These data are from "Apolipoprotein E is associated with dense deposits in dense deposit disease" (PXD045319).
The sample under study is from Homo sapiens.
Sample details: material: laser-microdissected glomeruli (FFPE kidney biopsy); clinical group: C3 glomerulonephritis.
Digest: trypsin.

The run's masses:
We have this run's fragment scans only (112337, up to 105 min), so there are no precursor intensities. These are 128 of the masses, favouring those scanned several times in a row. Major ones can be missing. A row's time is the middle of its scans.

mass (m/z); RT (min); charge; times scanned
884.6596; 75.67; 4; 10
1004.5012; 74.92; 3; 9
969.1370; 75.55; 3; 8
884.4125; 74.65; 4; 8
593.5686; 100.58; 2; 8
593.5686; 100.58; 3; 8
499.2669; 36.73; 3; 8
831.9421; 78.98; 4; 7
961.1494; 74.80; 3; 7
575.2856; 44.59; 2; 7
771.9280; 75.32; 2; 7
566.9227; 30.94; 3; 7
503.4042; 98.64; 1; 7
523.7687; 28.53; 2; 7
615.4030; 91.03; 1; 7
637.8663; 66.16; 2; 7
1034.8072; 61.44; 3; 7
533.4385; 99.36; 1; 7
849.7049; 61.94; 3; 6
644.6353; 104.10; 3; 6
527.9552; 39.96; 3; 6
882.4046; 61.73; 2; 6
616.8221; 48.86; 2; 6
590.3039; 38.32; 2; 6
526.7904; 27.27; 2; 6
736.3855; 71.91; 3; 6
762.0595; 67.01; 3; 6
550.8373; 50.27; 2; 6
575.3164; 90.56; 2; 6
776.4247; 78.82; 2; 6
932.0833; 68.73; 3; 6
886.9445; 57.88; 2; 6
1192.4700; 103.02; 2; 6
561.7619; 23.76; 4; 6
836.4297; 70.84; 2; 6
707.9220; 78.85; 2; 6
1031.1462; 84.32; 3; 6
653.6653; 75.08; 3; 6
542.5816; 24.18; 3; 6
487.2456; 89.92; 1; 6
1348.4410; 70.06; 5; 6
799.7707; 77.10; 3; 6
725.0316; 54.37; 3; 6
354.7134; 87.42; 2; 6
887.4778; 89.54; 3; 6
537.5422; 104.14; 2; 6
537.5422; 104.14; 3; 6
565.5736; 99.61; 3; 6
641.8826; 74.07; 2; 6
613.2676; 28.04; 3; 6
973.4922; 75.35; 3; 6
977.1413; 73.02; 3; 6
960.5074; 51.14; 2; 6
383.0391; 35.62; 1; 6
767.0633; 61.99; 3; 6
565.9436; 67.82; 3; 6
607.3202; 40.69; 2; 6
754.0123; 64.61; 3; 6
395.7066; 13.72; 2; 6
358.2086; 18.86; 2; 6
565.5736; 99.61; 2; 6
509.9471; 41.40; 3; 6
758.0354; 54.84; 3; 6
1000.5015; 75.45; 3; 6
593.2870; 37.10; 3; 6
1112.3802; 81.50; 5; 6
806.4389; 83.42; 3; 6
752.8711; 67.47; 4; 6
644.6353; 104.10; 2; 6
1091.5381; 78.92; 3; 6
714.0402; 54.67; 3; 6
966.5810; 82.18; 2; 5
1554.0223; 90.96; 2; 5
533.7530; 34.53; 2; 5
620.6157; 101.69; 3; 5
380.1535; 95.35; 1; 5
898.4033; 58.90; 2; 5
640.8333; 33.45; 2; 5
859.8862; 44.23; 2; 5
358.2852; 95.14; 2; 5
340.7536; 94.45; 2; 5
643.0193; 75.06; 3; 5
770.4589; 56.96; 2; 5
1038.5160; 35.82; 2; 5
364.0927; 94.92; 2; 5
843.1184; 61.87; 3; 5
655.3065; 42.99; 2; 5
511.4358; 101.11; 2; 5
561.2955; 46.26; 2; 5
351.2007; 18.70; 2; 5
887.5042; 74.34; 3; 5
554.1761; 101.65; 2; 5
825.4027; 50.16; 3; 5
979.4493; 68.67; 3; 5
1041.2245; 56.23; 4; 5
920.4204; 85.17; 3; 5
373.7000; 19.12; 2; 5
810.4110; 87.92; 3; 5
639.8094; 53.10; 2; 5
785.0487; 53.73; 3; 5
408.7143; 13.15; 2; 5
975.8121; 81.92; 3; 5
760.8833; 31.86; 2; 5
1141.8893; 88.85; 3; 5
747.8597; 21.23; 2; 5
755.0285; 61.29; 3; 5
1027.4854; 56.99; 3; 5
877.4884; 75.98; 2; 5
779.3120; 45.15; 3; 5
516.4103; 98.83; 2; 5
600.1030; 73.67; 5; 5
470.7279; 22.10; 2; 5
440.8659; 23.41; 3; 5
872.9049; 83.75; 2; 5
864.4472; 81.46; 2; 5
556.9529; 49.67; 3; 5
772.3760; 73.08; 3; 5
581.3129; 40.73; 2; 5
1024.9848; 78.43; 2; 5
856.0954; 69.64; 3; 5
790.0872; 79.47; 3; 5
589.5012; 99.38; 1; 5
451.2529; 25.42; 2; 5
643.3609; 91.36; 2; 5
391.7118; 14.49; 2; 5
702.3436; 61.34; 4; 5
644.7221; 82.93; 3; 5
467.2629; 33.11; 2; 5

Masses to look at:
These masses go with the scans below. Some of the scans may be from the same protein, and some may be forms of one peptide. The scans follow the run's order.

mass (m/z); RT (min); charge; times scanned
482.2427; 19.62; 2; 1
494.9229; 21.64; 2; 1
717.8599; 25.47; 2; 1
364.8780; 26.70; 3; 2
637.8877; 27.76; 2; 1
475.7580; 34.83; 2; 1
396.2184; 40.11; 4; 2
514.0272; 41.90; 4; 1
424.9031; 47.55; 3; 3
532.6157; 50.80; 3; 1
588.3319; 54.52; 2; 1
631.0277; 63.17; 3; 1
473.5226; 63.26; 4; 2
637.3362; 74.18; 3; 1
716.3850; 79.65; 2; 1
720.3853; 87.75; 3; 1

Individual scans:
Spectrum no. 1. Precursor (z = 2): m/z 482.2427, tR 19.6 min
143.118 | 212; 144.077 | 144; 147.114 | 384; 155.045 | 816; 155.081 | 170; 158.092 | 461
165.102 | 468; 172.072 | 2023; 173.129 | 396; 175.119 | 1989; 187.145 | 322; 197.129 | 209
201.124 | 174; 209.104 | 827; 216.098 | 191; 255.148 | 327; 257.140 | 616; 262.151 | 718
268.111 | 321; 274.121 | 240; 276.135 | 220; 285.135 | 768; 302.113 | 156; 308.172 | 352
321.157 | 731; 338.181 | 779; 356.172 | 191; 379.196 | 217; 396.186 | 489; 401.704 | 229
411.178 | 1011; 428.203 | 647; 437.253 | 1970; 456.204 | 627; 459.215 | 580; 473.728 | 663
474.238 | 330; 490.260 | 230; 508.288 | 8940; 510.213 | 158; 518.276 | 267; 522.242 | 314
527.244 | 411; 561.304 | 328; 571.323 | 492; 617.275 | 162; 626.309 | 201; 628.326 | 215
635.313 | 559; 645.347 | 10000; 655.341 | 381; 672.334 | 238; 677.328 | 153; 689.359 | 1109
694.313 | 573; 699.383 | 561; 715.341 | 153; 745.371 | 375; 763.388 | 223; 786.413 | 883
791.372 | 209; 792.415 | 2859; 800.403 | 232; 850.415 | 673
Candidate peptides:
1) GNFHAVYR (prob. 99%)
From: Protein S100-A8 (S100A8, P05109)
Peak annotations:
143.118 | 212 n/a; 144.077 | 144 a2; 147.114 | 384 n/a; 155.045 | 816 b2-NH3; 155.081 | 170 n/a; 158.092 | 461 y1-NH3
165.102 | 468 n/a; 172.072 | 2023 b2; 173.129 | 396 n/a; 175.119 | 1989 y1; 187.145 | 322 n/a; 197.129 | 209 n/a
201.124 | 174 n/a; 209.104 | 827 int(HA); 216.098 | 191 n/a; 255.148 | 327 n/a; 257.140 | 616 int(FH-CO); 262.151 | 718 n/a
268.111 | 321 n/a; 274.121 | 240 n/a; 276.135 | 220 n/a; 285.135 | 768 int(FH); 302.113 | 156 b3-NH3; 308.172 | 352 int(HAV)
321.157 | 731 y2-NH3; 338.181 | 779 y2; 356.172 | 191 int(FHA); 379.196 | 217 n/a; 396.186 | 489 n/a; 401.704 | 229 n/a
411.178 | 1011 n/a; 428.203 | 647 a4; 437.253 | 1970 y3; 456.204 | 627 b4; 459.215 | 580 n/a; 473.728 | 663 parent-NH3++
474.238 | 330 n/a; 490.260 | 230 n/a; 508.288 | 8940 y4; 510.213 | 158 b5-NH3; 518.276 | 267 n/a; 522.242 | 314 n/a
527.244 | 411 b5; 561.304 | 328 n/a; 571.323 | 492 n/a; 617.275 | 162 n/a; 626.309 | 201 b6; 628.326 | 215 y5-NH3
635.313 | 559 n/a; 645.347 | 10000 y5; 655.341 | 381 n/a; 672.334 | 238 n/a; 677.328 | 153 n/a; 689.359 | 1109 n/a
694.313 | 573 n/a; 699.383 | 561 n/a; 715.341 | 153 n/a; 745.371 | 375 n/a; 763.388 | 223 n/a; 786.413 | 883 n/a
791.372 | 209 n/a; 792.415 | 2859 y6; 800.403 | 232 n/a; 850.415 | 673 n/a

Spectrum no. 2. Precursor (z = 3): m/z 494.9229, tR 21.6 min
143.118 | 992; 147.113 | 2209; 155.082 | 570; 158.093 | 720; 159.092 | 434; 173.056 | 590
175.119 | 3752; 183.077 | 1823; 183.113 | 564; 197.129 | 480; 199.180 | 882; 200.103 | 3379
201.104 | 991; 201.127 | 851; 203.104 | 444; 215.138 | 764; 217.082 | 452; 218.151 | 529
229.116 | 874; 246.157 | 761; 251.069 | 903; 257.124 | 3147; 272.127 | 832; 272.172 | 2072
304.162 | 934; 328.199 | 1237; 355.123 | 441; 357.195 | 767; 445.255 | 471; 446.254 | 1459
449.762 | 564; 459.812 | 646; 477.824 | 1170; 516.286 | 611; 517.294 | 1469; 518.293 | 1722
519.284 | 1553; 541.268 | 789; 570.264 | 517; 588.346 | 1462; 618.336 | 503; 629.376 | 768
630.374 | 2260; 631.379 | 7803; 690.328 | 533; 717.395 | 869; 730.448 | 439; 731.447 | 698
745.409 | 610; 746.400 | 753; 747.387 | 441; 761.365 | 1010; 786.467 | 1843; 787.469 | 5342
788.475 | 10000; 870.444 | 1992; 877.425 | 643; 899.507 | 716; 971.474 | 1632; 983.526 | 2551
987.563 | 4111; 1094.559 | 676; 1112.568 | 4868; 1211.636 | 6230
Candidate peptides:
1) DGVVEITGK[Methyl]HEER (prob. 85%)
From: Heat shock protein beta-1 (HSPB1, P04792)
Peak annotations:
143.118 | 992 n/a; 147.113 | 2209 n/a; 155.082 | 570 n/a; 158.093 | 720 y1-NH3; 159.092 | 434 n/a; 173.056 | 590 b2
175.119 | 3752 y1; 183.077 | 1823 n/a; 183.113 | 564 n/a; 197.129 | 480 n/a; 199.180 | 882 n/a; 200.103 | 3379 n/a
201.104 | 991 n/a; 201.127 | 851 n/a; 203.104 | 444 n/a; 215.138 | 764 n/a; 217.082 | 452 n/a; 218.151 | 529 n/a
229.116 | 874 n/a; 246.157 | 761 n/a; 251.069 | 903 n/a; 257.124 | 3147 n/a; 272.127 | 832 b3; 272.172 | 2072 n/a
304.162 | 934 y2; 328.199 | 1237 n/a; 355.123 | 441 n/a; 357.195 | 767 n/a; 445.255 | 471 n/a; 446.254 | 1459 n/a
449.762 | 564 n/a; 459.812 | 646 n/a; 477.824 | 1170 n/a; 516.286 | 611 n/a; 517.294 | 1469 n/a; 518.293 | 1722 n/a
519.284 | 1553 n/a; 541.268 | 789 n/a; 570.264 | 517 y4; 588.346 | 1462 n/a; 618.336 | 503 n/a; 629.376 | 768 n/a
630.374 | 2260 n/a; 631.379 | 7803 n/a; 690.328 | 533 n/a; 717.395 | 869 n/a; 730.448 | 439 n/a; 731.447 | 698 n/a
745.409 | 610 n/a; 746.400 | 753 n/a; 747.387 | 441 n/a; 761.365 | 1010 n/a; 786.467 | 1843 n/a; 787.469 | 5342 n/a
788.475 | 10000 n/a; 870.444 | 1992 y7; 877.425 | 643 n/a; 899.507 | 716 n/a; 971.474 | 1632 n/a; 983.526 | 2551 y8
987.563 | 4111 n/a; 1094.559 | 676 y9-H2O; 1112.568 | 4868 y9; 1211.636 | 6230 y10

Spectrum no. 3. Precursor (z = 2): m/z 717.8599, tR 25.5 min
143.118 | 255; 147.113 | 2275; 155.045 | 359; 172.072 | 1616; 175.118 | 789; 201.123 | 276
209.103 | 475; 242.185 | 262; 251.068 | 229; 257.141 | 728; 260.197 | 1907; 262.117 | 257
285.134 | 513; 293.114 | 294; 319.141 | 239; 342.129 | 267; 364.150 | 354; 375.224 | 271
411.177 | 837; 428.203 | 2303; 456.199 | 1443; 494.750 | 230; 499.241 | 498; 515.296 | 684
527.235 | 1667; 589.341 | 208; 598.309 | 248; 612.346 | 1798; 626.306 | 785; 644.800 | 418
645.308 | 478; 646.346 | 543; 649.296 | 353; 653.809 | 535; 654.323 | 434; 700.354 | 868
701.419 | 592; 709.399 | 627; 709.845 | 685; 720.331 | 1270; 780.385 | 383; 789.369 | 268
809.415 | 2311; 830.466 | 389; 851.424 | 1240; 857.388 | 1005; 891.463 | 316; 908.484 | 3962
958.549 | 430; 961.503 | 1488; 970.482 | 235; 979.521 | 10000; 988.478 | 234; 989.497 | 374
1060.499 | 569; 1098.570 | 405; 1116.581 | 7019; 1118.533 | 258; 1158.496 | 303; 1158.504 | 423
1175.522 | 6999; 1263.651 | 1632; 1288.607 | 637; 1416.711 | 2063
Against scan 1, this peptide measures about 471.23 Da heavier. Recurring here: scan 1's b2, b4, b5 and b6. Moved by the same mass: scan 1's y1 to 646.346 (y5 here), y2 to 809.415 (y6 here), y3 to 908.484 (y7 here), y4 to 979.521 (y8 here), y5 to 1116.581 (y9 here).
Candidate peptides:
1) GNFHAVYRDDLK (prob. 99%)
From: Protein S100-A8 (S100A8, P05109)
Peak annotations:
143.118 | 255 n/a; 147.113 | 2275 y1; 155.045 | 359 b2-NH3; 172.072 | 1616 b2; 175.118 | 789 n/a; 201.123 | 276 n/a
209.103 | 475 int(HA); 242.185 | 262 y2-H2O; 251.068 | 229 n/a; 257.141 | 728 int(FH-CO); 260.197 | 1907 y2; 262.117 | 257 int(NF)
285.134 | 513 int(FH); 293.114 | 294 n/a; 319.141 | 239 b3; 342.129 | 267 n/a; 364.150 | 354 n/a; 375.224 | 271 y3
411.177 | 837 n/a; 428.203 | 2303 a4; 456.199 | 1443 b4; 494.750 | 230 n/a; 499.241 | 498 a5; 515.296 | 684 n/a
527.235 | 1667 b5; 589.341 | 208 n/a; 598.309 | 248 a6; 612.346 | 1798 n/a; 626.306 | 785 b6; 644.800 | 418 n/a
645.308 | 478 n/a; 646.346 | 543 y5; 649.296 | 353 n/a; 653.809 | 535 n/a; 654.323 | 434 n/a; 700.354 | 868 n/a
701.419 | 592 n/a; 709.399 | 627 n/a; 709.845 | 685 n/a; 720.331 | 1270 n/a; 780.385 | 383 n/a; 789.369 | 268 b7
809.415 | 2311 y6; 830.466 | 389 n/a; 851.424 | 1240 n/a; 857.388 | 1005 n/a; 891.463 | 316 y7-NH3; 908.484 | 3962 y7
958.549 | 430 n/a; 961.503 | 1488 y8-H2O; 970.482 | 235 n/a; 979.521 | 10000 y8; 988.478 | 234 n/a; 989.497 | 374 n/a
1060.499 | 569 b9; 1098.570 | 405 y9-H2O; 1116.581 | 7019 y9; 1118.533 | 258 n/a; 1158.496 | 303 b10-NH3; 1158.504 | 423 n/a
1175.522 | 6999 b10; 1263.651 | 1632 y10; 1288.607 | 637 b11; 1416.711 | 2063 n/a

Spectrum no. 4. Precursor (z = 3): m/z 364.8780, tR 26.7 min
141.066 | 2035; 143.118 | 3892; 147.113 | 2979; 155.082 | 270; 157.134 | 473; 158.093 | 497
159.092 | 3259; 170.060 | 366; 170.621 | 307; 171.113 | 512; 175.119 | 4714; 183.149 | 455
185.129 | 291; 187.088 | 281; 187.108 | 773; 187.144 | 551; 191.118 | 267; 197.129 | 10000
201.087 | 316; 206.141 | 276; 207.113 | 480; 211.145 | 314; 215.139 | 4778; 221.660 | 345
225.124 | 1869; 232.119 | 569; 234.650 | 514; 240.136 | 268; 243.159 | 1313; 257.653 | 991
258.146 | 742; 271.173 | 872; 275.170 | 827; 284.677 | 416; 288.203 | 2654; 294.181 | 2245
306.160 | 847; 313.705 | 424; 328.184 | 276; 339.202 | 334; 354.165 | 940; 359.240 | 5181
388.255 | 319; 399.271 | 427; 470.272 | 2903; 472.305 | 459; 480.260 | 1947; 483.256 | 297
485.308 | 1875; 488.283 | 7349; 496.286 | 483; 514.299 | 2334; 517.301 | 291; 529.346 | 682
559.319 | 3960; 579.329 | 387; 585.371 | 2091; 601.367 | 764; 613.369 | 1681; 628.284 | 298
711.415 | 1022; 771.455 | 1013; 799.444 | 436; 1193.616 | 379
Candidate peptides:
1) K[Methyl]KGADVWFK (prob. 90%)
From: Protein S100-A8 (S100A8, P05109)
Peak annotations:
141.066 | 2035 n/a; 143.118 | 3892 n/a; 147.113 | 2979 y1; 155.082 | 270 n/a; 157.134 | 473 n/a; 158.093 | 497 n/a
159.092 | 3259 Imm-W; 170.060 | 366 n/a; 170.621 | 307 n/a; 171.113 | 512 n/a; 175.119 | 4714 n/a; 183.149 | 455 n/a
185.129 | 291 n/a; 187.088 | 281 n/a; 187.108 | 773 n/a; 187.144 | 551 n/a; 191.118 | 267 n/a; 197.129 | 10000 n/a
201.087 | 316 n/a; 206.141 | 276 n/a; 207.113 | 480 n/a; 211.145 | 314 n/a; 215.139 | 4778 n/a; 221.660 | 345 n/a
225.124 | 1869 n/a; 232.119 | 569 y3-NH3++; 234.650 | 514 n/a; 240.136 | 268 n/a; 243.159 | 1313 n/a; 257.653 | 991 b5++
258.146 | 742 n/a; 271.173 | 872 n/a; 275.170 | 827 n/a; 284.677 | 416 n/a; 288.203 | 2654 n/a; 294.181 | 2245 y2
306.160 | 847 n/a; 313.705 | 424 n/a; 328.184 | 276 n/a; 339.202 | 334 n/a; 354.165 | 940 n/a; 359.240 | 5181 n/a
388.255 | 319 n/a; 399.271 | 427 b4; 470.272 | 2903 n/a; 472.305 | 459 n/a; 480.260 | 1947 y3; 483.256 | 297 n/a
485.308 | 1875 n/a; 488.283 | 7349 n/a; 496.286 | 483 b5-H2O; 514.299 | 2334 b5; 517.301 | 291 n/a; 529.346 | 682 n/a
559.319 | 3960 n/a; 579.329 | 387 y4; 585.371 | 2091 a6; 601.367 | 764 n/a; 613.369 | 1681 b6; 628.284 | 298 n/a
711.415 | 1022 n/a; 771.455 | 1013 a7; 799.444 | 436 b7; 1193.616 | 379 n/a

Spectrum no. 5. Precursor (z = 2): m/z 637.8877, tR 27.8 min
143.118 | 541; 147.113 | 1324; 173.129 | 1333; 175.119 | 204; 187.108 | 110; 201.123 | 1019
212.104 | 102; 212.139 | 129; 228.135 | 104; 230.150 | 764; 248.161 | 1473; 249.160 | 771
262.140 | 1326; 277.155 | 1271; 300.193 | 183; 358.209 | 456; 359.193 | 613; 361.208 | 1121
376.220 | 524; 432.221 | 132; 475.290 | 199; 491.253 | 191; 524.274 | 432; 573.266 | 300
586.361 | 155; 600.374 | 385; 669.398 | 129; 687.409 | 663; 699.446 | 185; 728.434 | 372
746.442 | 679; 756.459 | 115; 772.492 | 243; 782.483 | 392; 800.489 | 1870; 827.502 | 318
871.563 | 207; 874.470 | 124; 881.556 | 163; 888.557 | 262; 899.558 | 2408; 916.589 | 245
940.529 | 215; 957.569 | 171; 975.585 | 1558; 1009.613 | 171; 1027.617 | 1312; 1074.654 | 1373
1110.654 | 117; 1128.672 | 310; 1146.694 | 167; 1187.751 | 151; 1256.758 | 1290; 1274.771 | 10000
Candidate peptides:
1) LTATLKIASQTK (prob. 90%)
From: Coiled-coil domain-containing protein 150 (CCDC150, Q8NCX0)
Peak annotations:
143.118 | 541 n/a; 147.113 | 1324 y1; 173.129 | 1333 n/a; 175.119 | 204 n/a; 187.108 | 110 n/a; 201.123 | 1019 n/a
212.104 | 102 n/a; 212.139 | 129 n/a; 228.135 | 104 n/a; 230.150 | 764 y2-H2O; 248.161 | 1473 y2; 249.160 | 771 n/a
262.140 | 1326 n/a; 277.155 | 1271 n/a; 300.193 | 183 n/a; 358.209 | 456 y3-H2O; 359.193 | 613 y3-NH3; 361.208 | 1121 n/a
376.220 | 524 y3; 432.221 | 132 n/a; 475.290 | 199 n/a; 491.253 | 191 n/a; 524.274 | 432 n/a; 573.266 | 300 n/a
586.361 | 155 n/a; 600.374 | 385 n/a; 669.398 | 129 n/a; 687.409 | 663 n/a; 699.446 | 185 n/a; 728.434 | 372 n/a
746.442 | 679 n/a; 756.459 | 115 n/a; 772.492 | 243 n/a; 782.483 | 392 n/a; 800.489 | 1870 n/a; 827.502 | 318 n/a
871.563 | 207 a9; 874.470 | 124 n/a; 881.556 | 163 b9-H2O; 888.557 | 262 y8; 899.558 | 2408 b9; 916.589 | 245 n/a
940.529 | 215 n/a; 957.569 | 171 n/a; 975.585 | 1558 n/a; 1009.613 | 171 b10-H2O; 1027.617 | 1312 b10; 1074.654 | 1373 n/a
1110.654 | 117 b11-H2O; 1128.672 | 310 b11; 1146.694 | 167 n/a; 1187.751 | 151 n/a; 1256.758 | 1290 n/a; 1274.771 | 10000 parent

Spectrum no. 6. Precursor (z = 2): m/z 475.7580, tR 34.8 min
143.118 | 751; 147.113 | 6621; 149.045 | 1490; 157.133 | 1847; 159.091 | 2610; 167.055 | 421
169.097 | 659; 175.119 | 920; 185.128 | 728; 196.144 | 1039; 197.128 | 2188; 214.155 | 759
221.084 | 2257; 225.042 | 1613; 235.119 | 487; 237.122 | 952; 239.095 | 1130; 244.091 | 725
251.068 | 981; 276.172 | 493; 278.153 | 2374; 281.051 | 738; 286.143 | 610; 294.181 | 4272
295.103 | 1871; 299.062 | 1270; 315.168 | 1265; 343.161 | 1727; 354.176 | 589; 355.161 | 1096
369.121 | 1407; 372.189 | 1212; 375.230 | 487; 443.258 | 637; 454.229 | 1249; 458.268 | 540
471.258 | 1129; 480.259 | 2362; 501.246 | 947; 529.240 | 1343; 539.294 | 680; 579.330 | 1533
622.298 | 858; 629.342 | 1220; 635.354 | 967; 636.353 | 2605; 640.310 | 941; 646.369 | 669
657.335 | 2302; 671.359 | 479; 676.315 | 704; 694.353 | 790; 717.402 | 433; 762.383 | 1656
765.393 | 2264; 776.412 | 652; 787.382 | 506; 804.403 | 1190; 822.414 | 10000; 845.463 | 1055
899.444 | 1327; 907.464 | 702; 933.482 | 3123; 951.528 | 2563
Relative to scan 4, this peptide measures about 142.11 Da lighter. The peaks in common include scan 4's y1, y2, y3 and y4. Shifted by that mass: scan 4's b5 to 372.189 (b4 here), b6 to 471.258 (b5 here), b7 to 657.335 (b6 here).
Candidate peptides:
1) KGADVWFK (prob. 99%)
From: Protein S100-A8 (S100A8, P05109)
Peak annotations:
143.118 | 751 n/a; 147.113 | 6621 y1; 149.045 | 1490 n/a; 157.133 | 1847 n/a; 159.091 | 2610 Imm-W; 167.055 | 421 n/a
169.097 | 659 b2-NH3; 175.119 | 920 n/a; 185.128 | 728 n/a; 196.144 | 1039 n/a; 197.128 | 2188 n/a; 214.155 | 759 n/a
221.084 | 2257 n/a; 225.042 | 1613 n/a; 235.119 | 487 n/a; 237.122 | 952 n/a; 239.095 | 1130 n/a; 244.091 | 725 int(GAD)
251.068 | 981 n/a; 276.172 | 493 y2-H2O; 278.153 | 2374 n/a; 281.051 | 738 n/a; 286.143 | 610 n/a; 294.181 | 4272 y2
295.103 | 1871 n/a; 299.062 | 1270 n/a; 315.168 | 1265 n/a; 343.161 | 1727 int(GADV); 354.176 | 589 b4-H2O; 355.161 | 1096 b4-NH3
369.121 | 1407 n/a; 372.189 | 1212 b4; 375.230 | 487 n/a; 443.258 | 637 a5; 454.229 | 1249 b5-NH3; 458.268 | 540 n/a
471.258 | 1129 b5; 480.259 | 2362 y3; 501.246 | 947 n/a; 529.240 | 1343 n/a; 539.294 | 680 n/a; 579.330 | 1533 y4
622.298 | 858 n/a; 629.342 | 1220 a6; 635.354 | 967 n/a; 636.353 | 2605 n/a; 640.310 | 941 b6-NH3; 646.369 | 669 n/a
657.335 | 2302 b6; 671.359 | 479 n/a; 676.315 | 704 n/a; 694.353 | 790 y5; 717.402 | 433 n/a; 762.383 | 1656 n/a
765.393 | 2264 y6; 776.412 | 652 a7; 787.382 | 506 b7-NH3; 804.403 | 1190 b7; 822.414 | 10000 y7; 845.463 | 1055 n/a
899.444 | 1327 n/a; 907.464 | 702 n/a; 933.482 | 3123 n/a; 951.528 | 2563 n/a

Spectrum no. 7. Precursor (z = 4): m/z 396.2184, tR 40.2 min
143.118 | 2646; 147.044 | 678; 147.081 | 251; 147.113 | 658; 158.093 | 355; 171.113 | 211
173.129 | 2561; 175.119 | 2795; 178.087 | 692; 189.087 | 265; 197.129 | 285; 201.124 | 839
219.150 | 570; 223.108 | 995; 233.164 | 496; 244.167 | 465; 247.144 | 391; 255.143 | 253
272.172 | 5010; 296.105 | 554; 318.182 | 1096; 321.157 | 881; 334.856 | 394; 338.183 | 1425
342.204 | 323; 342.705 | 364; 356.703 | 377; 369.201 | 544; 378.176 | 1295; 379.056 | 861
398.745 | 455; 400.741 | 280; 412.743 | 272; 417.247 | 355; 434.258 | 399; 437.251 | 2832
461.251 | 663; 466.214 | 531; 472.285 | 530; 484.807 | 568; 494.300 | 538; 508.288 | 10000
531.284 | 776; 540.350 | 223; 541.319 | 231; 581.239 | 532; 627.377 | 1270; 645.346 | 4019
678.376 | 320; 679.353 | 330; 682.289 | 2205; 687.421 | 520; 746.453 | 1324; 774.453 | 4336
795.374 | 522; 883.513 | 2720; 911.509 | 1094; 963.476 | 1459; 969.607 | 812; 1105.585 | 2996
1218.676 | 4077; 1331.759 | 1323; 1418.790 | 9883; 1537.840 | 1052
Compared with scan 1, the neutral mass is about 618.37 Da heavier. The peaks in common include that scan's y1, y2, y3, y4 and y5.
Candidate peptides:
1) YSLIK[Methyl]GNFHAVYR (prob. 90%)
From: Protein S100-A8 (S100A8, P05109)
Peak annotations:
143.118 | 2646 int(AV-CO); 147.044 | 678 n/a; 147.081 | 251 n/a; 147.113 | 658 n/a; 158.093 | 355 y1-NH3; 171.113 | 211 int(AV)
173.129 | 2561 int(SL-CO); 175.119 | 2795 y1; 178.087 | 692 n/a; 189.087 | 265 n/a; 197.129 | 285 n/a; 201.124 | 839 int(SL)
219.150 | 570 n/a; 223.108 | 995 a2; 233.164 | 496 n/a; 244.167 | 465 n/a; 247.144 | 391 n/a; 255.143 | 253 n/a
272.172 | 5010 n/a; 296.105 | 554 n/a; 318.182 | 1096 n/a; 321.157 | 881 y2-NH3; 334.856 | 394 n/a; 338.183 | 1425 y2
342.204 | 323 n/a; 342.705 | 364 n/a; 356.703 | 377 n/a; 369.201 | 544 y9+++; 378.176 | 1295 n/a; 379.056 | 861 n/a
398.745 | 455 n/a; 400.741 | 280 n/a; 412.743 | 272 n/a; 417.247 | 355 n/a; 434.258 | 399 n/a; 437.251 | 2832 y3
461.251 | 663 int(K[Methyl]GNF); 466.214 | 531 n/a; 472.285 | 530 n/a; 484.807 | 568 n/a; 494.300 | 538 n/a; 508.288 | 10000 y4
531.284 | 776 n/a; 540.350 | 223 n/a; 541.319 | 231 n/a; 581.239 | 532 n/a; 627.377 | 1270 n/a; 645.346 | 4019 y5
678.376 | 320 n/a; 679.353 | 330 n/a; 682.289 | 2205 n/a; 687.421 | 520 n/a; 746.453 | 1324 n/a; 774.453 | 4336 n/a
795.374 | 522 n/a; 883.513 | 2720 n/a; 911.509 | 1094 n/a; 963.476 | 1459 y8; 969.607 | 812 n/a; 1105.585 | 2996 y9
1218.676 | 4077 y10; 1331.759 | 1323 y11; 1418.790 | 9883 y12; 1537.840 | 1052 n/a

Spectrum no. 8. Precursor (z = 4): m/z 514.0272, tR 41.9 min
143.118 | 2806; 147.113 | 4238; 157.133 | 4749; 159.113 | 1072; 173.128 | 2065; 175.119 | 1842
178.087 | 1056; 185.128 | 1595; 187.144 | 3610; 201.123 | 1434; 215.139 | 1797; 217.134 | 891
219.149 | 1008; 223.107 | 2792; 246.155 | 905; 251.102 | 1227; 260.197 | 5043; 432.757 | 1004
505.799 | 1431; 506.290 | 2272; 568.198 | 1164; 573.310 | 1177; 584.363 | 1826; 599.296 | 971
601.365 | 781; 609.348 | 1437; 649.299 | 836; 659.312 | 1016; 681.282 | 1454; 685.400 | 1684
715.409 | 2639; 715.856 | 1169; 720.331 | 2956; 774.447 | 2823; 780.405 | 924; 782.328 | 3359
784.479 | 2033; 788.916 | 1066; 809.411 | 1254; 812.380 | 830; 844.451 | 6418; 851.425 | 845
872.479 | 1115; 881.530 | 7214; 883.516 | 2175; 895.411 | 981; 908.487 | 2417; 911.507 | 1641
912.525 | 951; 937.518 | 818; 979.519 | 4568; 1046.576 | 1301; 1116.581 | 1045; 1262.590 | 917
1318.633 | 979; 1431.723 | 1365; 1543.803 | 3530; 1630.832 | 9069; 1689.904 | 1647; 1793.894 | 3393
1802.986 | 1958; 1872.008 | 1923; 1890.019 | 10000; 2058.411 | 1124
Against scan 7, the neutral mass is about 471.24 Da heavier. Shifted by that mass: that scan's y2 to 809.411 (y6 here), y3 to 908.487 (y7 here), y4 to 979.519 (y8 here), y5 to 1116.581 (y9 here), y10 to 1689.904 (y14 here).
Candidate peptides:
1) YSLIK[Methyl]GNFHAVYRDDLK (prob. 85%)
From: Protein S100-A8 (S100A8, P05109)
Peak annotations:
143.118 | 2806 n/a; 147.113 | 4238 y1; 157.133 | 4749 n/a; 159.113 | 1072 n/a; 173.128 | 2065 n/a; 175.119 | 1842 n/a
178.087 | 1056 n/a; 185.128 | 1595 n/a; 187.144 | 3610 n/a; 201.123 | 1434 n/a; 215.139 | 1797 n/a; 217.134 | 891 n/a
219.149 | 1008 n/a; 223.107 | 2792 a2; 246.155 | 905 n/a; 251.102 | 1227 b2; 260.197 | 5043 y2; 432.757 | 1004 n/a
505.799 | 1431 n/a; 506.290 | 2272 n/a; 568.198 | 1164 n/a; 573.310 | 1177 b10++; 584.363 | 1826 n/a; 599.296 | 971 n/a
601.365 | 781 b5-H2O; 609.348 | 1437 n/a; 649.299 | 836 n/a; 659.312 | 1016 n/a; 681.282 | 1454 n/a; 685.400 | 1684 n/a
715.409 | 2639 n/a; 715.856 | 1169 n/a; 720.331 | 2956 n/a; 774.447 | 2823 n/a; 780.405 | 924 y13-NH3++; 782.328 | 3359 n/a
784.479 | 2033 n/a; 788.916 | 1066 y13++; 809.411 | 1254 y6; 812.380 | 830 n/a; 844.451 | 6418 n/a; 851.425 | 845 n/a
872.479 | 1115 n/a; 881.530 | 7214 n/a; 883.516 | 2175 n/a; 895.411 | 981 n/a; 908.487 | 2417 y7; 911.507 | 1641 n/a
912.525 | 951 n/a; 937.518 | 818 b8; 979.519 | 4568 y8; 1046.576 | 1301 n/a; 1116.581 | 1045 y9; 1262.590 | 917 n/a
1318.633 | 979 n/a; 1431.723 | 1365 n/a; 1543.803 | 3530 n/a; 1630.832 | 9069 n/a; 1689.904 | 1647 y14; 1793.894 | 3393 b15
1802.986 | 1958 y15; 1872.008 | 1923 y16-H2O; 1890.019 | 10000 y16; 2058.411 | 1124 n/a

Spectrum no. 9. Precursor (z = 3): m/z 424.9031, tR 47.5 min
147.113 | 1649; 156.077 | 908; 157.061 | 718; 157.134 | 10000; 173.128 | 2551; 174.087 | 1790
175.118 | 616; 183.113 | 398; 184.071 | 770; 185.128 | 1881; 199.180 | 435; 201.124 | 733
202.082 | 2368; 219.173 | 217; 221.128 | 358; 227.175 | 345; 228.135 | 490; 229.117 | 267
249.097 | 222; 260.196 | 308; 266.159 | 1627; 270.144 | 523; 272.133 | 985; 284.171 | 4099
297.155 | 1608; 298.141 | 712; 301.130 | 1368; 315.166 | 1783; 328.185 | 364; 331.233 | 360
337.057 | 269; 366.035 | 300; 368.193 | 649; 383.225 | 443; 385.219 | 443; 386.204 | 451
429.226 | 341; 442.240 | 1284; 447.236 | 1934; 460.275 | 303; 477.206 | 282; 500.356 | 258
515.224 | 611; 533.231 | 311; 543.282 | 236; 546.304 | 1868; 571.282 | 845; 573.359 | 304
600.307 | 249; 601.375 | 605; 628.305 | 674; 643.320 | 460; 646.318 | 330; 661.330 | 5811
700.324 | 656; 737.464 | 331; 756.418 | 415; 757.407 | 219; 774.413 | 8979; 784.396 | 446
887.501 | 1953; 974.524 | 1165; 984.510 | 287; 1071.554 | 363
Candidate peptides:
1) ALNSIIDVYHK (prob. 99%)
From: Protein S100-A8 (S100A8, P05109)
Peak annotations:
147.113 | 1649 y1; 156.077 | 908 n/a; 157.061 | 718 n/a; 157.134 | 10000 a2; 173.128 | 2551 int(SI-CO); 174.087 | 1790 int(NS-CO)
175.118 | 616 n/a; 183.113 | 398 int(SI-H2O); 184.071 | 770 int(NS-H2O); 185.128 | 1881 b2; 199.180 | 435 int(II-CO); 201.124 | 733 int(SI)
202.082 | 2368 int(NS); 219.173 | 217 n/a; 221.128 | 358 n/a; 227.175 | 345 int(II); 228.135 | 490 int(LN); 229.117 | 267 int(ID)
249.097 | 222 n/a; 260.196 | 308 n/a; 266.159 | 1627 y2-H2O; 270.144 | 523 n/a; 272.133 | 985 n/a; 284.171 | 4099 y2
297.155 | 1608 int(LNS-H2O); 298.141 | 712 n/a; 301.130 | 1368 int(YH); 315.166 | 1783 int(LNS); 328.185 | 364 int(IDV); 331.233 | 360 n/a
337.057 | 269 n/a; 366.035 | 300 n/a; 368.193 | 649 b4-H2O; 383.225 | 443 n/a; 385.219 | 443 n/a; 386.204 | 451 b4
429.226 | 341 y3-H2O; 442.240 | 1284 n/a; 447.236 | 1934 y3; 460.275 | 303 n/a; 477.206 | 282 n/a; 500.356 | 258 n/a
515.224 | 611 int(DVYH); 533.231 | 311 n/a; 543.282 | 236 n/a; 546.304 | 1868 y4; 571.282 | 845 n/a; 573.359 | 304 n/a
600.307 | 249 n/a; 601.375 | 605 n/a; 628.305 | 674 n/a; 643.320 | 460 y5-H2O; 646.318 | 330 n/a; 661.330 | 5811 y5
700.324 | 656 n/a; 737.464 | 331 n/a; 756.418 | 415 n/a; 757.407 | 219 n/a; 774.413 | 8979 y6; 784.396 | 446 n/a
887.501 | 1953 y7; 974.524 | 1165 y8; 984.510 | 287 n/a; 1071.554 | 363 y9-NH3

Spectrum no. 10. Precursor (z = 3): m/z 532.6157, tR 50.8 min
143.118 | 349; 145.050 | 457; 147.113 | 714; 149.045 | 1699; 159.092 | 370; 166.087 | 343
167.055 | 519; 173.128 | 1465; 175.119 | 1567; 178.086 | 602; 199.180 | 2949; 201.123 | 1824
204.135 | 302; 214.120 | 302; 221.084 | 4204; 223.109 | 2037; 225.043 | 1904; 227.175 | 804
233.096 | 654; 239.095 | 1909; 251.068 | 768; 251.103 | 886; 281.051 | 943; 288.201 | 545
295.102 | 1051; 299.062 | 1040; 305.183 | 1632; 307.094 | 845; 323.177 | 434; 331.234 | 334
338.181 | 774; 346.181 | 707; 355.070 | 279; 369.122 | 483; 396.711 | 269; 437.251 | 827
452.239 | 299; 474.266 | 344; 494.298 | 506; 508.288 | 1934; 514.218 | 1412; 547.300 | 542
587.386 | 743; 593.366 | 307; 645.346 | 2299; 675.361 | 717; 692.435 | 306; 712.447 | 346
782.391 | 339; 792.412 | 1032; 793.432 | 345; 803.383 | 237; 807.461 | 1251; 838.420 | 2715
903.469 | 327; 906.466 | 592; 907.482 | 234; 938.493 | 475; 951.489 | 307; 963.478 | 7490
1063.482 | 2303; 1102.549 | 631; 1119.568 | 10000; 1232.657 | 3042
Relative to scan 7, this peptide measures about 13.98 Da heavier. The peaks in common include that scan's y1, y2, y3, y4, y5 and y8. Shifted by that mass: that scan's y9 to 1119.568, y10 to 1232.657.
Candidate peptides:
1) YSLIK[Formyl]GNFHAVYR (prob. 90%)
From: Protein S100-A8 (S100A8, P05109)
Peak annotations:
143.118 | 349 n/a; 145.050 | 457 n/a; 147.113 | 714 n/a; 149.045 | 1699 n/a; 159.092 | 370 n/a; 166.087 | 343 n/a
167.055 | 519 n/a; 173.128 | 1465 int(SL-CO); 175.119 | 1567 y1; 178.086 | 602 n/a; 199.180 | 2949 int(LI-CO); 201.123 | 1824 int(SL)
204.135 | 302 n/a; 214.120 | 302 int(K[Formyl]G); 221.084 | 4204 n/a; 223.109 | 2037 a2; 225.043 | 1904 n/a; 227.175 | 804 int(LI)
233.096 | 654 n/a; 239.095 | 1909 n/a; 251.068 | 768 n/a; 251.103 | 886 b2; 281.051 | 943 n/a; 288.201 | 545 n/a
295.102 | 1051 n/a; 299.062 | 1040 n/a; 305.183 | 1632 n/a; 307.094 | 845 n/a; 323.177 | 434 y5++; 331.234 | 334 n/a
338.181 | 774 y2; 346.181 | 707 b3-H2O; 355.070 | 279 n/a; 369.122 | 483 n/a; 396.711 | 269 y6++; 437.251 | 827 y3
452.239 | 299 n/a; 474.266 | 344 n/a; 494.298 | 506 n/a; 508.288 | 1934 y4; 514.218 | 1412 n/a; 547.300 | 542 n/a
587.386 | 743 n/a; 593.366 | 307 n/a; 645.346 | 2299 y5; 675.361 | 717 n/a; 692.435 | 306 n/a; 712.447 | 346 n/a
782.391 | 339 n/a; 792.412 | 1032 y6; 793.432 | 345 n/a; 803.383 | 237 n/a; 807.461 | 1251 n/a; 838.420 | 2715 n/a
903.469 | 327 n/a; 906.466 | 592 y7; 907.482 | 234 n/a; 938.493 | 475 n/a; 951.489 | 307 b8; 963.478 | 7490 y8
1063.482 | 2303 n/a; 1102.549 | 631 y9-NH3; 1119.568 | 10000 y9; 1232.657 | 3042 y10

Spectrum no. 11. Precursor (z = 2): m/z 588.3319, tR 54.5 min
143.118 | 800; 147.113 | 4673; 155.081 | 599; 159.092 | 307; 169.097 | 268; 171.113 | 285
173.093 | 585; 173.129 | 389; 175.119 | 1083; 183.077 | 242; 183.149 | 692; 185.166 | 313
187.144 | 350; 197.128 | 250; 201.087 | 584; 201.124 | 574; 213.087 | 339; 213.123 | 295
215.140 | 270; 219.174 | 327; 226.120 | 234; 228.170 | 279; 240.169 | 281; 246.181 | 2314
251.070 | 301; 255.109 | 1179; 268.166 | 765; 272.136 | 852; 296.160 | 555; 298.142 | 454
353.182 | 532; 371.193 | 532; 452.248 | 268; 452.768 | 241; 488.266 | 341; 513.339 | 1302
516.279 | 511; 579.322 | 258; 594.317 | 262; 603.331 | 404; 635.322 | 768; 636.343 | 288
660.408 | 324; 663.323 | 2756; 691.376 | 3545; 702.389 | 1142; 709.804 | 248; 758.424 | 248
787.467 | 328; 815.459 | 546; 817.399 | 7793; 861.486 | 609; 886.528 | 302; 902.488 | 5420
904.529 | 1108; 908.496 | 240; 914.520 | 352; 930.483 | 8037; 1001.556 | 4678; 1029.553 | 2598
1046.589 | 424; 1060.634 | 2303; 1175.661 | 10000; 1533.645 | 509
Candidate peptides:
1) DRPFFPGLVK (prob. 99%)
From: Nucleoside diphosphate kinase B (NME2, P22392) (or a close relative)
Peak annotations:
143.118 | 800 int(GL-CO); 147.113 | 4673 y1; 155.081 | 599 int(PG); 159.092 | 307 n/a; 169.097 | 268 n/a; 171.113 | 285 int(GL)
173.093 | 585 n/a; 173.129 | 389 n/a; 175.119 | 1083 n/a; 183.077 | 242 n/a; 183.149 | 692 n/a; 185.166 | 313 n/a
187.144 | 350 n/a; 197.128 | 250 n/a; 201.087 | 584 n/a; 201.124 | 574 n/a; 213.087 | 339 n/a; 213.123 | 295 n/a
215.140 | 270 n/a; 219.174 | 327 n/a; 226.120 | 234 n/a; 228.170 | 279 y2-H2O; 240.169 | 281 n/a; 246.181 | 2314 y2
251.070 | 301 n/a; 255.109 | 1179 b2-NH3; 268.166 | 765 int(PGL); 272.136 | 852 b2; 296.160 | 555 n/a; 298.142 | 454 n/a
353.182 | 532 n/a; 371.193 | 532 n/a; 452.248 | 268 n/a; 452.768 | 241 y8++; 488.266 | 341 n/a; 513.339 | 1302 y5
516.279 | 511 n/a; 579.322 | 258 parent-H2O++; 594.317 | 262 n/a; 603.331 | 404 n/a; 635.322 | 768 n/a; 636.343 | 288 n/a
660.408 | 324 y6; 663.323 | 2756 b5; 691.376 | 3545 n/a; 702.389 | 1142 n/a; 709.804 | 248 n/a; 758.424 | 248 n/a
787.467 | 328 n/a; 815.459 | 546 n/a; 817.399 | 7793 b7; 861.486 | 609 n/a; 886.528 | 302 n/a; 902.488 | 5420 a8
904.529 | 1108 y8; 908.496 | 240 n/a; 914.520 | 352 n/a; 930.483 | 8037 b8; 1001.556 | 4678 a9; 1029.553 | 2598 b9
1046.589 | 424 n/a; 1060.634 | 2303 y9; 1175.661 | 10000 parent; 1533.645 | 509 n/a

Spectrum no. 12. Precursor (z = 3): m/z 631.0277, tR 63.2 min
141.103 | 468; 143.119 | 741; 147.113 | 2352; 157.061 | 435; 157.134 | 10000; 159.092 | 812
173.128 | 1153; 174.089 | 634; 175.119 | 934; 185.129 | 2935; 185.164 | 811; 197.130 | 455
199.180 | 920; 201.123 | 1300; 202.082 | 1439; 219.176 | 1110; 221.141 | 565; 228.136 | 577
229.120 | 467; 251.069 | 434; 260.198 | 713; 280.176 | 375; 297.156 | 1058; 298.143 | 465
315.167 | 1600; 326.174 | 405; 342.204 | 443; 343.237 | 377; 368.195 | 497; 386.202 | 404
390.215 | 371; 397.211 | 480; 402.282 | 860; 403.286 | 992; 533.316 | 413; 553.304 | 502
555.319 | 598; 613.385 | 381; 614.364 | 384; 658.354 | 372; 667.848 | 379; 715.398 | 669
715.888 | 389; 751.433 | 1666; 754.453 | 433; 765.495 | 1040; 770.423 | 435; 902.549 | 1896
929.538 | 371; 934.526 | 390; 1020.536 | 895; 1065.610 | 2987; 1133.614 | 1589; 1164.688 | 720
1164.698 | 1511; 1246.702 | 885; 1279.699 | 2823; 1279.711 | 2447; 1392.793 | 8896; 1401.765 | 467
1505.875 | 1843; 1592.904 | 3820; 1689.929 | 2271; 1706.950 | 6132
Against scan 9, the neutral mass is about 618.37 Da heavier. The peaks in common include scan 9's b2, b4 and y1. Shifted by that mass: scan 9's y2 to 902.549 (y7 here), y3 to 1065.610 (y8 here), y4 to 1164.688 (y9 here), y5 to 1279.699 (y10 here), y6 to 1392.793 (y11 here).
Candidate peptides:
1) ALNSIIDVYHK[Methyl]YSLIK (prob. 85%)
From: Protein S100-A8 (S100A8, P05109)
Peak annotations:
141.103 | 468 n/a; 143.119 | 741 n/a; 147.113 | 2352 y1; 157.061 | 435 n/a; 157.134 | 10000 a2; 159.092 | 812 n/a
173.128 | 1153 int(SI-CO); 174.089 | 634 int(NS-CO); 175.119 | 934 n/a; 185.129 | 2935 b2; 185.164 | 811 n/a; 197.130 | 455 n/a
199.180 | 920 n/a; 201.123 | 1300 int(SI); 202.082 | 1439 int(NS); 219.176 | 1110 n/a; 221.141 | 565 n/a; 228.136 | 577 int(LN)
229.120 | 467 int(ID); 251.069 | 434 n/a; 260.198 | 713 y2; 280.176 | 375 int(HK[Methyl]); 297.156 | 1058 int(LNS-H2O); 298.143 | 465 n/a
315.167 | 1600 int(LNS); 326.174 | 405 n/a; 342.204 | 443 int(IID); 343.237 | 377 n/a; 368.195 | 497 b4-H2O; 386.202 | 404 b4
390.215 | 371 n/a; 397.211 | 480 n/a; 402.282 | 860 n/a; 403.286 | 992 n/a; 533.316 | 413 y8++; 553.304 | 502 n/a
555.319 | 598 n/a; 613.385 | 381 n/a; 614.364 | 384 n/a; 658.354 | 372 n/a; 667.848 | 379 n/a; 715.398 | 669 n/a
715.888 | 389 n/a; 751.433 | 1666 n/a; 754.453 | 433 n/a; 765.495 | 1040 y6; 770.423 | 435 n/a; 902.549 | 1896 y7
929.538 | 371 n/a; 934.526 | 390 n/a; 1020.536 | 895 n/a; 1065.610 | 2987 y8; 1133.614 | 1589 n/a; 1164.688 | 720 y9
1164.698 | 1511 n/a; 1246.702 | 885 n/a; 1279.699 | 2823 y10; 1279.711 | 2447 n/a; 1392.793 | 8896 y11; 1401.765 | 467 n/a
1505.875 | 1843 y12; 1592.904 | 3820 y13; 1689.929 | 2271 y14-NH3; 1706.950 | 6132 y14

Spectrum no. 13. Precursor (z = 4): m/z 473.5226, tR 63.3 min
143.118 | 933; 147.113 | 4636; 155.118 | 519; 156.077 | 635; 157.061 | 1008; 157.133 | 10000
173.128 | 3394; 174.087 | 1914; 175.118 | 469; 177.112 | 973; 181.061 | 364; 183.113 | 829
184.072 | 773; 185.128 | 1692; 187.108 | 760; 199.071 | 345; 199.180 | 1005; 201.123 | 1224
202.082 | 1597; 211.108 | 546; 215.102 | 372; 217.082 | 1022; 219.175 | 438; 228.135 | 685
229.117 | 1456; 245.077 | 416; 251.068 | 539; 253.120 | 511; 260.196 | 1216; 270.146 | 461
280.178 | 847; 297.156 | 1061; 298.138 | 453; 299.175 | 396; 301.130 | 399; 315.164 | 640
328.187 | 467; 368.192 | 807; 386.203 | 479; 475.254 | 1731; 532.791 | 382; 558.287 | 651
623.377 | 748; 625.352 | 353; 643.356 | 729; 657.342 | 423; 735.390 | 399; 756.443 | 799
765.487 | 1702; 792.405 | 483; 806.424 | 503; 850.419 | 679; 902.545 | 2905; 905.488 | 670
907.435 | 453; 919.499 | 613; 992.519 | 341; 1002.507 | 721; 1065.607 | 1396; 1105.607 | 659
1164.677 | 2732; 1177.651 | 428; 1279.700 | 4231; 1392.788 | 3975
Same neutral mass as scan 12, at another charge and at about the same time. Shared peaks include that scan's y1, y2, y6, y7, y8, y9, y10 and y11.
Candidate peptides:
1) ALNSIIDVYHK[Methyl]YSLIK (prob. 90%)
From: Protein S100-A8 (S100A8, P05109)
Peak annotations:
143.118 | 933 n/a; 147.113 | 4636 y1; 155.118 | 519 n/a; 156.077 | 635 n/a; 157.061 | 1008 n/a; 157.133 | 10000 a2
173.128 | 3394 int(SI-CO); 174.087 | 1914 int(NS-CO); 175.118 | 469 n/a; 177.112 | 973 n/a; 181.061 | 364 n/a; 183.113 | 829 int(SI-H2O)
184.072 | 773 int(NS-H2O); 185.128 | 1692 b2; 187.108 | 760 int(DV-CO); 199.071 | 345 n/a; 199.180 | 1005 n/a; 201.123 | 1224 int(SI)
202.082 | 1597 int(NS); 211.108 | 546 n/a; 215.102 | 372 int(DV); 217.082 | 1022 n/a; 219.175 | 438 n/a; 228.135 | 685 int(LN)
229.117 | 1456 int(ID); 245.077 | 416 n/a; 251.068 | 539 n/a; 253.120 | 511 n/a; 260.196 | 1216 y2; 270.146 | 461 n/a
280.178 | 847 int(HK[Methyl]); 297.156 | 1061 int(LNS-H2O); 298.138 | 453 n/a; 299.175 | 396 b3; 301.130 | 399 int(YH); 315.164 | 640 int(LNS)
328.187 | 467 int(IDV); 368.192 | 807 b4-H2O; 386.203 | 479 b4; 475.254 | 1731 n/a; 532.791 | 382 n/a; 558.287 | 651 n/a
623.377 | 748 y5; 625.352 | 353 n/a; 643.356 | 729 n/a; 657.342 | 423 n/a; 735.390 | 399 n/a; 756.443 | 799 n/a
765.487 | 1702 y6; 792.405 | 483 n/a; 806.424 | 503 n/a; 850.419 | 679 n/a; 902.545 | 2905 y7; 905.488 | 670 n/a
907.435 | 453 n/a; 919.499 | 613 n/a; 992.519 | 341 n/a; 1002.507 | 721 n/a; 1065.607 | 1396 y8; 1105.607 | 659 n/a
1164.677 | 2732 y9; 1177.651 | 428 n/a; 1279.700 | 4231 y10; 1392.788 | 3975 y11

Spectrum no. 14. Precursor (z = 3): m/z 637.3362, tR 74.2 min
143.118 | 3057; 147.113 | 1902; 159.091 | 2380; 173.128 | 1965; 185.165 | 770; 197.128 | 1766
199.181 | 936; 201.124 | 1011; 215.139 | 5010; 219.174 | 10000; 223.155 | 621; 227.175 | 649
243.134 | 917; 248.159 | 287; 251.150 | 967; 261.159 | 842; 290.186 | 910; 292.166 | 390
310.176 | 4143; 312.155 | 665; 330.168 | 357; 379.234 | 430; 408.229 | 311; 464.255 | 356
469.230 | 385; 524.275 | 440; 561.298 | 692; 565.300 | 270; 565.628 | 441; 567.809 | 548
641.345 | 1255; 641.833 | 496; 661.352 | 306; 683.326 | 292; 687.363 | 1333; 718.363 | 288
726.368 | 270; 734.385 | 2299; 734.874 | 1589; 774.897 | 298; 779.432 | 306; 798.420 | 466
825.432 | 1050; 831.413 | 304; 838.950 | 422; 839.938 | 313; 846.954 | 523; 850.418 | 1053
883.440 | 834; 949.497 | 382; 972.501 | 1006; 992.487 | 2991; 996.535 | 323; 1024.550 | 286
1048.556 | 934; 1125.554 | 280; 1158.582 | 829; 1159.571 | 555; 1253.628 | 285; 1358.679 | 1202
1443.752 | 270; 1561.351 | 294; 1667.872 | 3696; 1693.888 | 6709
Candidate peptides:
1) EISLWFK[Methyl]PEELVDYK (prob. 90%)
From: Nucleoside diphosphate kinase B (NME2, P22392)
Peak annotations:
143.118 | 3057 n/a; 147.113 | 1902 y1; 159.091 | 2380 Imm-W; 173.128 | 1965 n/a; 185.165 | 770 n/a; 197.128 | 1766 n/a
199.181 | 936 n/a; 201.124 | 1011 n/a; 215.139 | 5010 a2; 219.174 | 10000 n/a; 223.155 | 621 n/a; 227.175 | 649 n/a
243.134 | 917 b2; 248.159 | 287 n/a; 251.150 | 967 n/a; 261.159 | 842 n/a; 290.186 | 910 n/a; 292.166 | 390 y2-H2O
310.176 | 4143 y2; 312.155 | 665 b3-H2O; 330.168 | 357 b3; 379.234 | 430 n/a; 408.229 | 311 n/a; 464.255 | 356 n/a
469.230 | 385 int(PEEL); 524.275 | 440 y4; 561.298 | 692 n/a; 565.300 | 270 n/a; 565.628 | 441 n/a; 567.809 | 548 y9++
641.345 | 1255 y10++; 641.833 | 496 n/a; 661.352 | 306 n/a; 683.326 | 292 int(PEELVD); 687.363 | 1333 n/a; 718.363 | 288 n/a
726.368 | 270 n/a; 734.385 | 2299 y11++; 734.874 | 1589 n/a; 774.897 | 298 n/a; 779.432 | 306 n/a; 798.420 | 466 n/a
825.432 | 1050 y13-H2O++; 831.413 | 304 n/a; 838.950 | 422 n/a; 839.938 | 313 n/a; 846.954 | 523 n/a; 850.418 | 1053 n/a
883.440 | 834 n/a; 949.497 | 382 n/a; 972.501 | 1006 n/a; 992.487 | 2991 y8; 996.535 | 323 n/a; 1024.550 | 286 n/a
1048.556 | 934 n/a; 1125.554 | 280 n/a; 1158.582 | 829 n/a; 1159.571 | 555 n/a; 1253.628 | 285 n/a; 1358.679 | 1202 n/a
1443.752 | 270 n/a; 1561.351 | 294 n/a; 1667.872 | 3696 y13; 1693.888 | 6709 n/a

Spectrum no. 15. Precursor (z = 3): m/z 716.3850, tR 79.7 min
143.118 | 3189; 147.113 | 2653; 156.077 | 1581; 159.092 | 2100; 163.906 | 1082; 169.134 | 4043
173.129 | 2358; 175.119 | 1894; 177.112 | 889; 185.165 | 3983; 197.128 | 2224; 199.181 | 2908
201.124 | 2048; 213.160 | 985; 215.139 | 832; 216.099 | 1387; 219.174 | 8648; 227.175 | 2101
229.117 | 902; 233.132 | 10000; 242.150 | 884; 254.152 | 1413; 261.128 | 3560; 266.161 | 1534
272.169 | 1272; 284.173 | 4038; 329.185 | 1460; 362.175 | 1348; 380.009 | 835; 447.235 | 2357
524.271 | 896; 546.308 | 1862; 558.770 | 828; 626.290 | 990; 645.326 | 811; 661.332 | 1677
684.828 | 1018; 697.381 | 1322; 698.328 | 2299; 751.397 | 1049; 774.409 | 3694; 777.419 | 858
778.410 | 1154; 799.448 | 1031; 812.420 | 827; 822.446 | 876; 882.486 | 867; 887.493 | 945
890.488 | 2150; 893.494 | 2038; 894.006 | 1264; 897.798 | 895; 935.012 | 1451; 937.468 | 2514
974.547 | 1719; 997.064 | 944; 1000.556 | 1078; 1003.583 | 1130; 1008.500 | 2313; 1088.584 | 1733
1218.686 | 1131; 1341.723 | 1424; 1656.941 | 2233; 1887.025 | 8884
Relative to scan 9, the neutral mass is about 874.45 Da heavier. Recurring here: that scan's y1, y2, y3, y4, y5, y6 and y7.
Candidate peptides:
1) M[Oxidation]LTELEK[Methyl]ALNSIIDVYHK (prob. 75%)
2) M[Oxidation]LTELE[Methyl]KALNSIIDVYHK (prob. 10%)
3) M[Oxidation]LTE[Methyl]LEKALNSIIDVYHK (prob. 5%)
The site of the modification is ambiguous.
From: Protein S100-A8 (S100A8, P05109)
Peak annotations under the best match:
143.118 | 3189 n/a; 147.113 | 2653 y1; 156.077 | 1581 n/a; 159.092 | 2100 n/a; 163.906 | 1082 n/a; 169.134 | 4043 n/a
173.129 | 2358 n/a; 175.119 | 1894 n/a; 177.112 | 889 n/a; 185.165 | 3983 n/a; 197.128 | 2224 b2-CH4SO; 199.181 | 2908 n/a
201.124 | 2048 n/a; 213.160 | 985 n/a; 215.139 | 832 n/a; 216.099 | 1387 n/a; 219.174 | 8648 n/a; 227.175 | 2101 n/a
229.117 | 902 n/a; 233.132 | 10000 a2; 242.150 | 884 n/a; 254.152 | 1413 n/a; 261.128 | 3560 b2; 266.161 | 1534 y2-H2O
272.169 | 1272 n/a; 284.173 | 4038 y2; 329.185 | 1460 n/a; 362.175 | 1348 b3; 380.009 | 835 n/a; 447.235 | 2357 y3
524.271 | 896 n/a; 546.308 | 1862 y4; 558.770 | 828 n/a; 626.290 | 990 n/a; 645.326 | 811 n/a; 661.332 | 1677 y5
684.828 | 1018 n/a; 697.381 | 1322 n/a; 698.328 | 2299 n/a; 751.397 | 1049 n/a; 774.409 | 3694 y6; 777.419 | 858 n/a
778.410 | 1154 n/a; 799.448 | 1031 n/a; 812.420 | 827 n/a; 822.446 | 876 n/a; 882.486 | 867 n/a; 887.493 | 945 y7
890.488 | 2150 n/a; 893.494 | 2038 y15++; 894.006 | 1264 n/a; 897.798 | 895 n/a; 935.012 | 1451 y16-H2O++; 937.468 | 2514 n/a
974.547 | 1719 y8; 997.064 | 944 n/a; 1000.556 | 1078 y17++; 1003.583 | 1130 n/a; 1008.500 | 2313 n/a; 1088.584 | 1733 y9
1218.686 | 1131 n/a; 1341.723 | 1424 n/a; 1656.941 | 2233 y14; 1887.025 | 8884 y16

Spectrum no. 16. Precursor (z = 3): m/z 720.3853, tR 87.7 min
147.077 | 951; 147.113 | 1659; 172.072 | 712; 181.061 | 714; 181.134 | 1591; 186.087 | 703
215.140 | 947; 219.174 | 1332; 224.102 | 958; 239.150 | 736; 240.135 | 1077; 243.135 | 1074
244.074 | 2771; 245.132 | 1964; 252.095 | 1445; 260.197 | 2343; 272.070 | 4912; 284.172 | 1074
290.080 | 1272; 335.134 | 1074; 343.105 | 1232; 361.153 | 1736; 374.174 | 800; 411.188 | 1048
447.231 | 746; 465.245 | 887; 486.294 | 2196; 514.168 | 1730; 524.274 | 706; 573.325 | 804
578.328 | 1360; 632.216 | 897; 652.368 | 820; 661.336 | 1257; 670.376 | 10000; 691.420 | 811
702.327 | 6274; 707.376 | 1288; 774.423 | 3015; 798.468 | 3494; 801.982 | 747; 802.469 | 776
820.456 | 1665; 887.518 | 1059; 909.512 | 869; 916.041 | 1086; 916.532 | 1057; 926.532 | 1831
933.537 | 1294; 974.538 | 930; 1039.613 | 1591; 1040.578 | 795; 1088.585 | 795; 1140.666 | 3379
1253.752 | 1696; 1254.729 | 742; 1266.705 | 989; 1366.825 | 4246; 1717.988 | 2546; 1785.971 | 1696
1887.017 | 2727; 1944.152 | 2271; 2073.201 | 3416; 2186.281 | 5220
Compared with scan 9, the neutral mass is about 886.45 Da heavier. Shared peaks include that scan's y1, y2, y3, y5, y6, y7 and y8.
Candidate peptides:
1) [Acetyl]-MLTELEKALNSIIDVYHK (prob. 80%)
2) MLTELEK[Acetyl]ALNSIIDVYHK (prob. 5%)
The site of the modification is ambiguous.
From: Protein S100-A8 (S100A8, P05109)
Peak annotations under the best match:
147.077 | 951 n/a; 147.113 | 1659 y1; 172.072 | 712 n/a; 181.061 | 714 n/a; 181.134 | 1591 n/a; 186.087 | 703 n/a
215.140 | 947 n/a; 219.174 | 1332 n/a; 224.102 | 958 n/a; 239.150 | 736 n/a; 240.135 | 1077 n/a; 243.135 | 1074 n/a
244.074 | 2771 n/a; 245.132 | 1964 n/a; 252.095 | 1445 n/a; 260.197 | 2343 n/a; 272.070 | 4912 n/a; 284.172 | 1074 y2
290.080 | 1272 n/a; 335.134 | 1074 n/a; 343.105 | 1232 n/a; 361.153 | 1736 n/a; 374.174 | 800 n/a; 411.188 | 1048 n/a
447.231 | 746 y3; 465.245 | 887 n/a; 486.294 | 2196 n/a; 514.168 | 1730 n/a; 524.274 | 706 n/a; 573.325 | 804 n/a
578.328 | 1360 n/a; 632.216 | 897 n/a; 652.368 | 820 n/a; 661.336 | 1257 y5; 670.376 | 10000 n/a; 691.420 | 811 n/a
702.327 | 6274 n/a; 707.376 | 1288 n/a; 774.423 | 3015 y6; 798.468 | 3494 n/a; 801.982 | 747 n/a; 802.469 | 776 n/a
820.456 | 1665 n/a; 887.518 | 1059 y7; 909.512 | 869 n/a; 916.041 | 1086 n/a; 916.532 | 1057 n/a; 926.532 | 1831 n/a
933.537 | 1294 n/a; 974.538 | 930 y8; 1039.613 | 1591 n/a; 1040.578 | 795 n/a; 1088.585 | 795 y9; 1140.666 | 3379 n/a
1253.752 | 1696 n/a; 1254.729 | 742 n/a; 1266.705 | 989 n/a; 1366.825 | 4246 n/a; 1717.988 | 2546 n/a; 1785.971 | 1696 n/a
1887.017 | 2727 n/a; 1944.152 | 2271 n/a; 2073.201 | 3416 n/a; 2186.281 | 5220 n/a
Apparently also in the isolation window: EC[Carbamidomethyl]ANGYLELLDHVLLTLQKPSPELK/4 at m/z 720.88, with 260.197 y2; 290.080 b2; 486.294 y4; 573.325 y5; 926.532 y8; 1140.666 y10; 1253.752 y11; 1717.988 y15; 2073.201 y18

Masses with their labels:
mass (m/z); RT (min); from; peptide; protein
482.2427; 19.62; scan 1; GNFHAVYR; S100A8
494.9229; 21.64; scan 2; DGVVEITGK[Methyl]HEER; HSPB1
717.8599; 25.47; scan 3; GNFHAVYRDDLK; S100A8
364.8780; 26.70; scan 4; K[Methyl]KGADVWFK; S100A8
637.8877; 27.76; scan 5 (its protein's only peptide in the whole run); LTATLKIASQTK; CCDC150 (rests on one peptide)
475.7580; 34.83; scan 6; KGADVWFK; S100A8
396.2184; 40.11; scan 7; YSLIK[Methyl]GNFHAVYR; S100A8
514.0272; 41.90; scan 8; YSLIK[Methyl]GNFHAVYRDDLK; S100A8
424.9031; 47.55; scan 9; ALNSIIDVYHK; S100A8
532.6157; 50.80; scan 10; YSLIK[Formyl]GNFHAVYR; S100A8
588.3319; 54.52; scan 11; DRPFFPGLVK; NME2 (or a close relative)
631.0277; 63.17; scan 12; ALNSIIDVYHK[Methyl]YSLIK; S100A8
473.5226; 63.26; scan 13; ALNSIIDVYHK[Methyl]YSLIK; S100A8
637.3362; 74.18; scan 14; EISLWFK[Methyl]PEELVDYK; NME2
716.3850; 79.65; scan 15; M[Oxidation]LTELEK[Methyl]ALNSIIDVYHK (site uncertain); S100A8
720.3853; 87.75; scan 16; [Acetyl]-MLTELEKALNSIIDVYHK (site uncertain); S100A8

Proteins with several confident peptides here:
- Scans 1, 3, 4, 6, 7, 8, 9, 10, 12, 13, 15 and 16: 9 peptides of Protein S100-A8 (S100A8, P05109). These scans cover residues 1-35 and 48-56 of its 93 residues.
- Scans 11 and 14: 2 peptides of Nucleoside diphosphate kinase B (NME2, P22392). These scans cover residues 57-66 and 129-143 of its 152 residues. 1 of the peptides could also come from a close relative.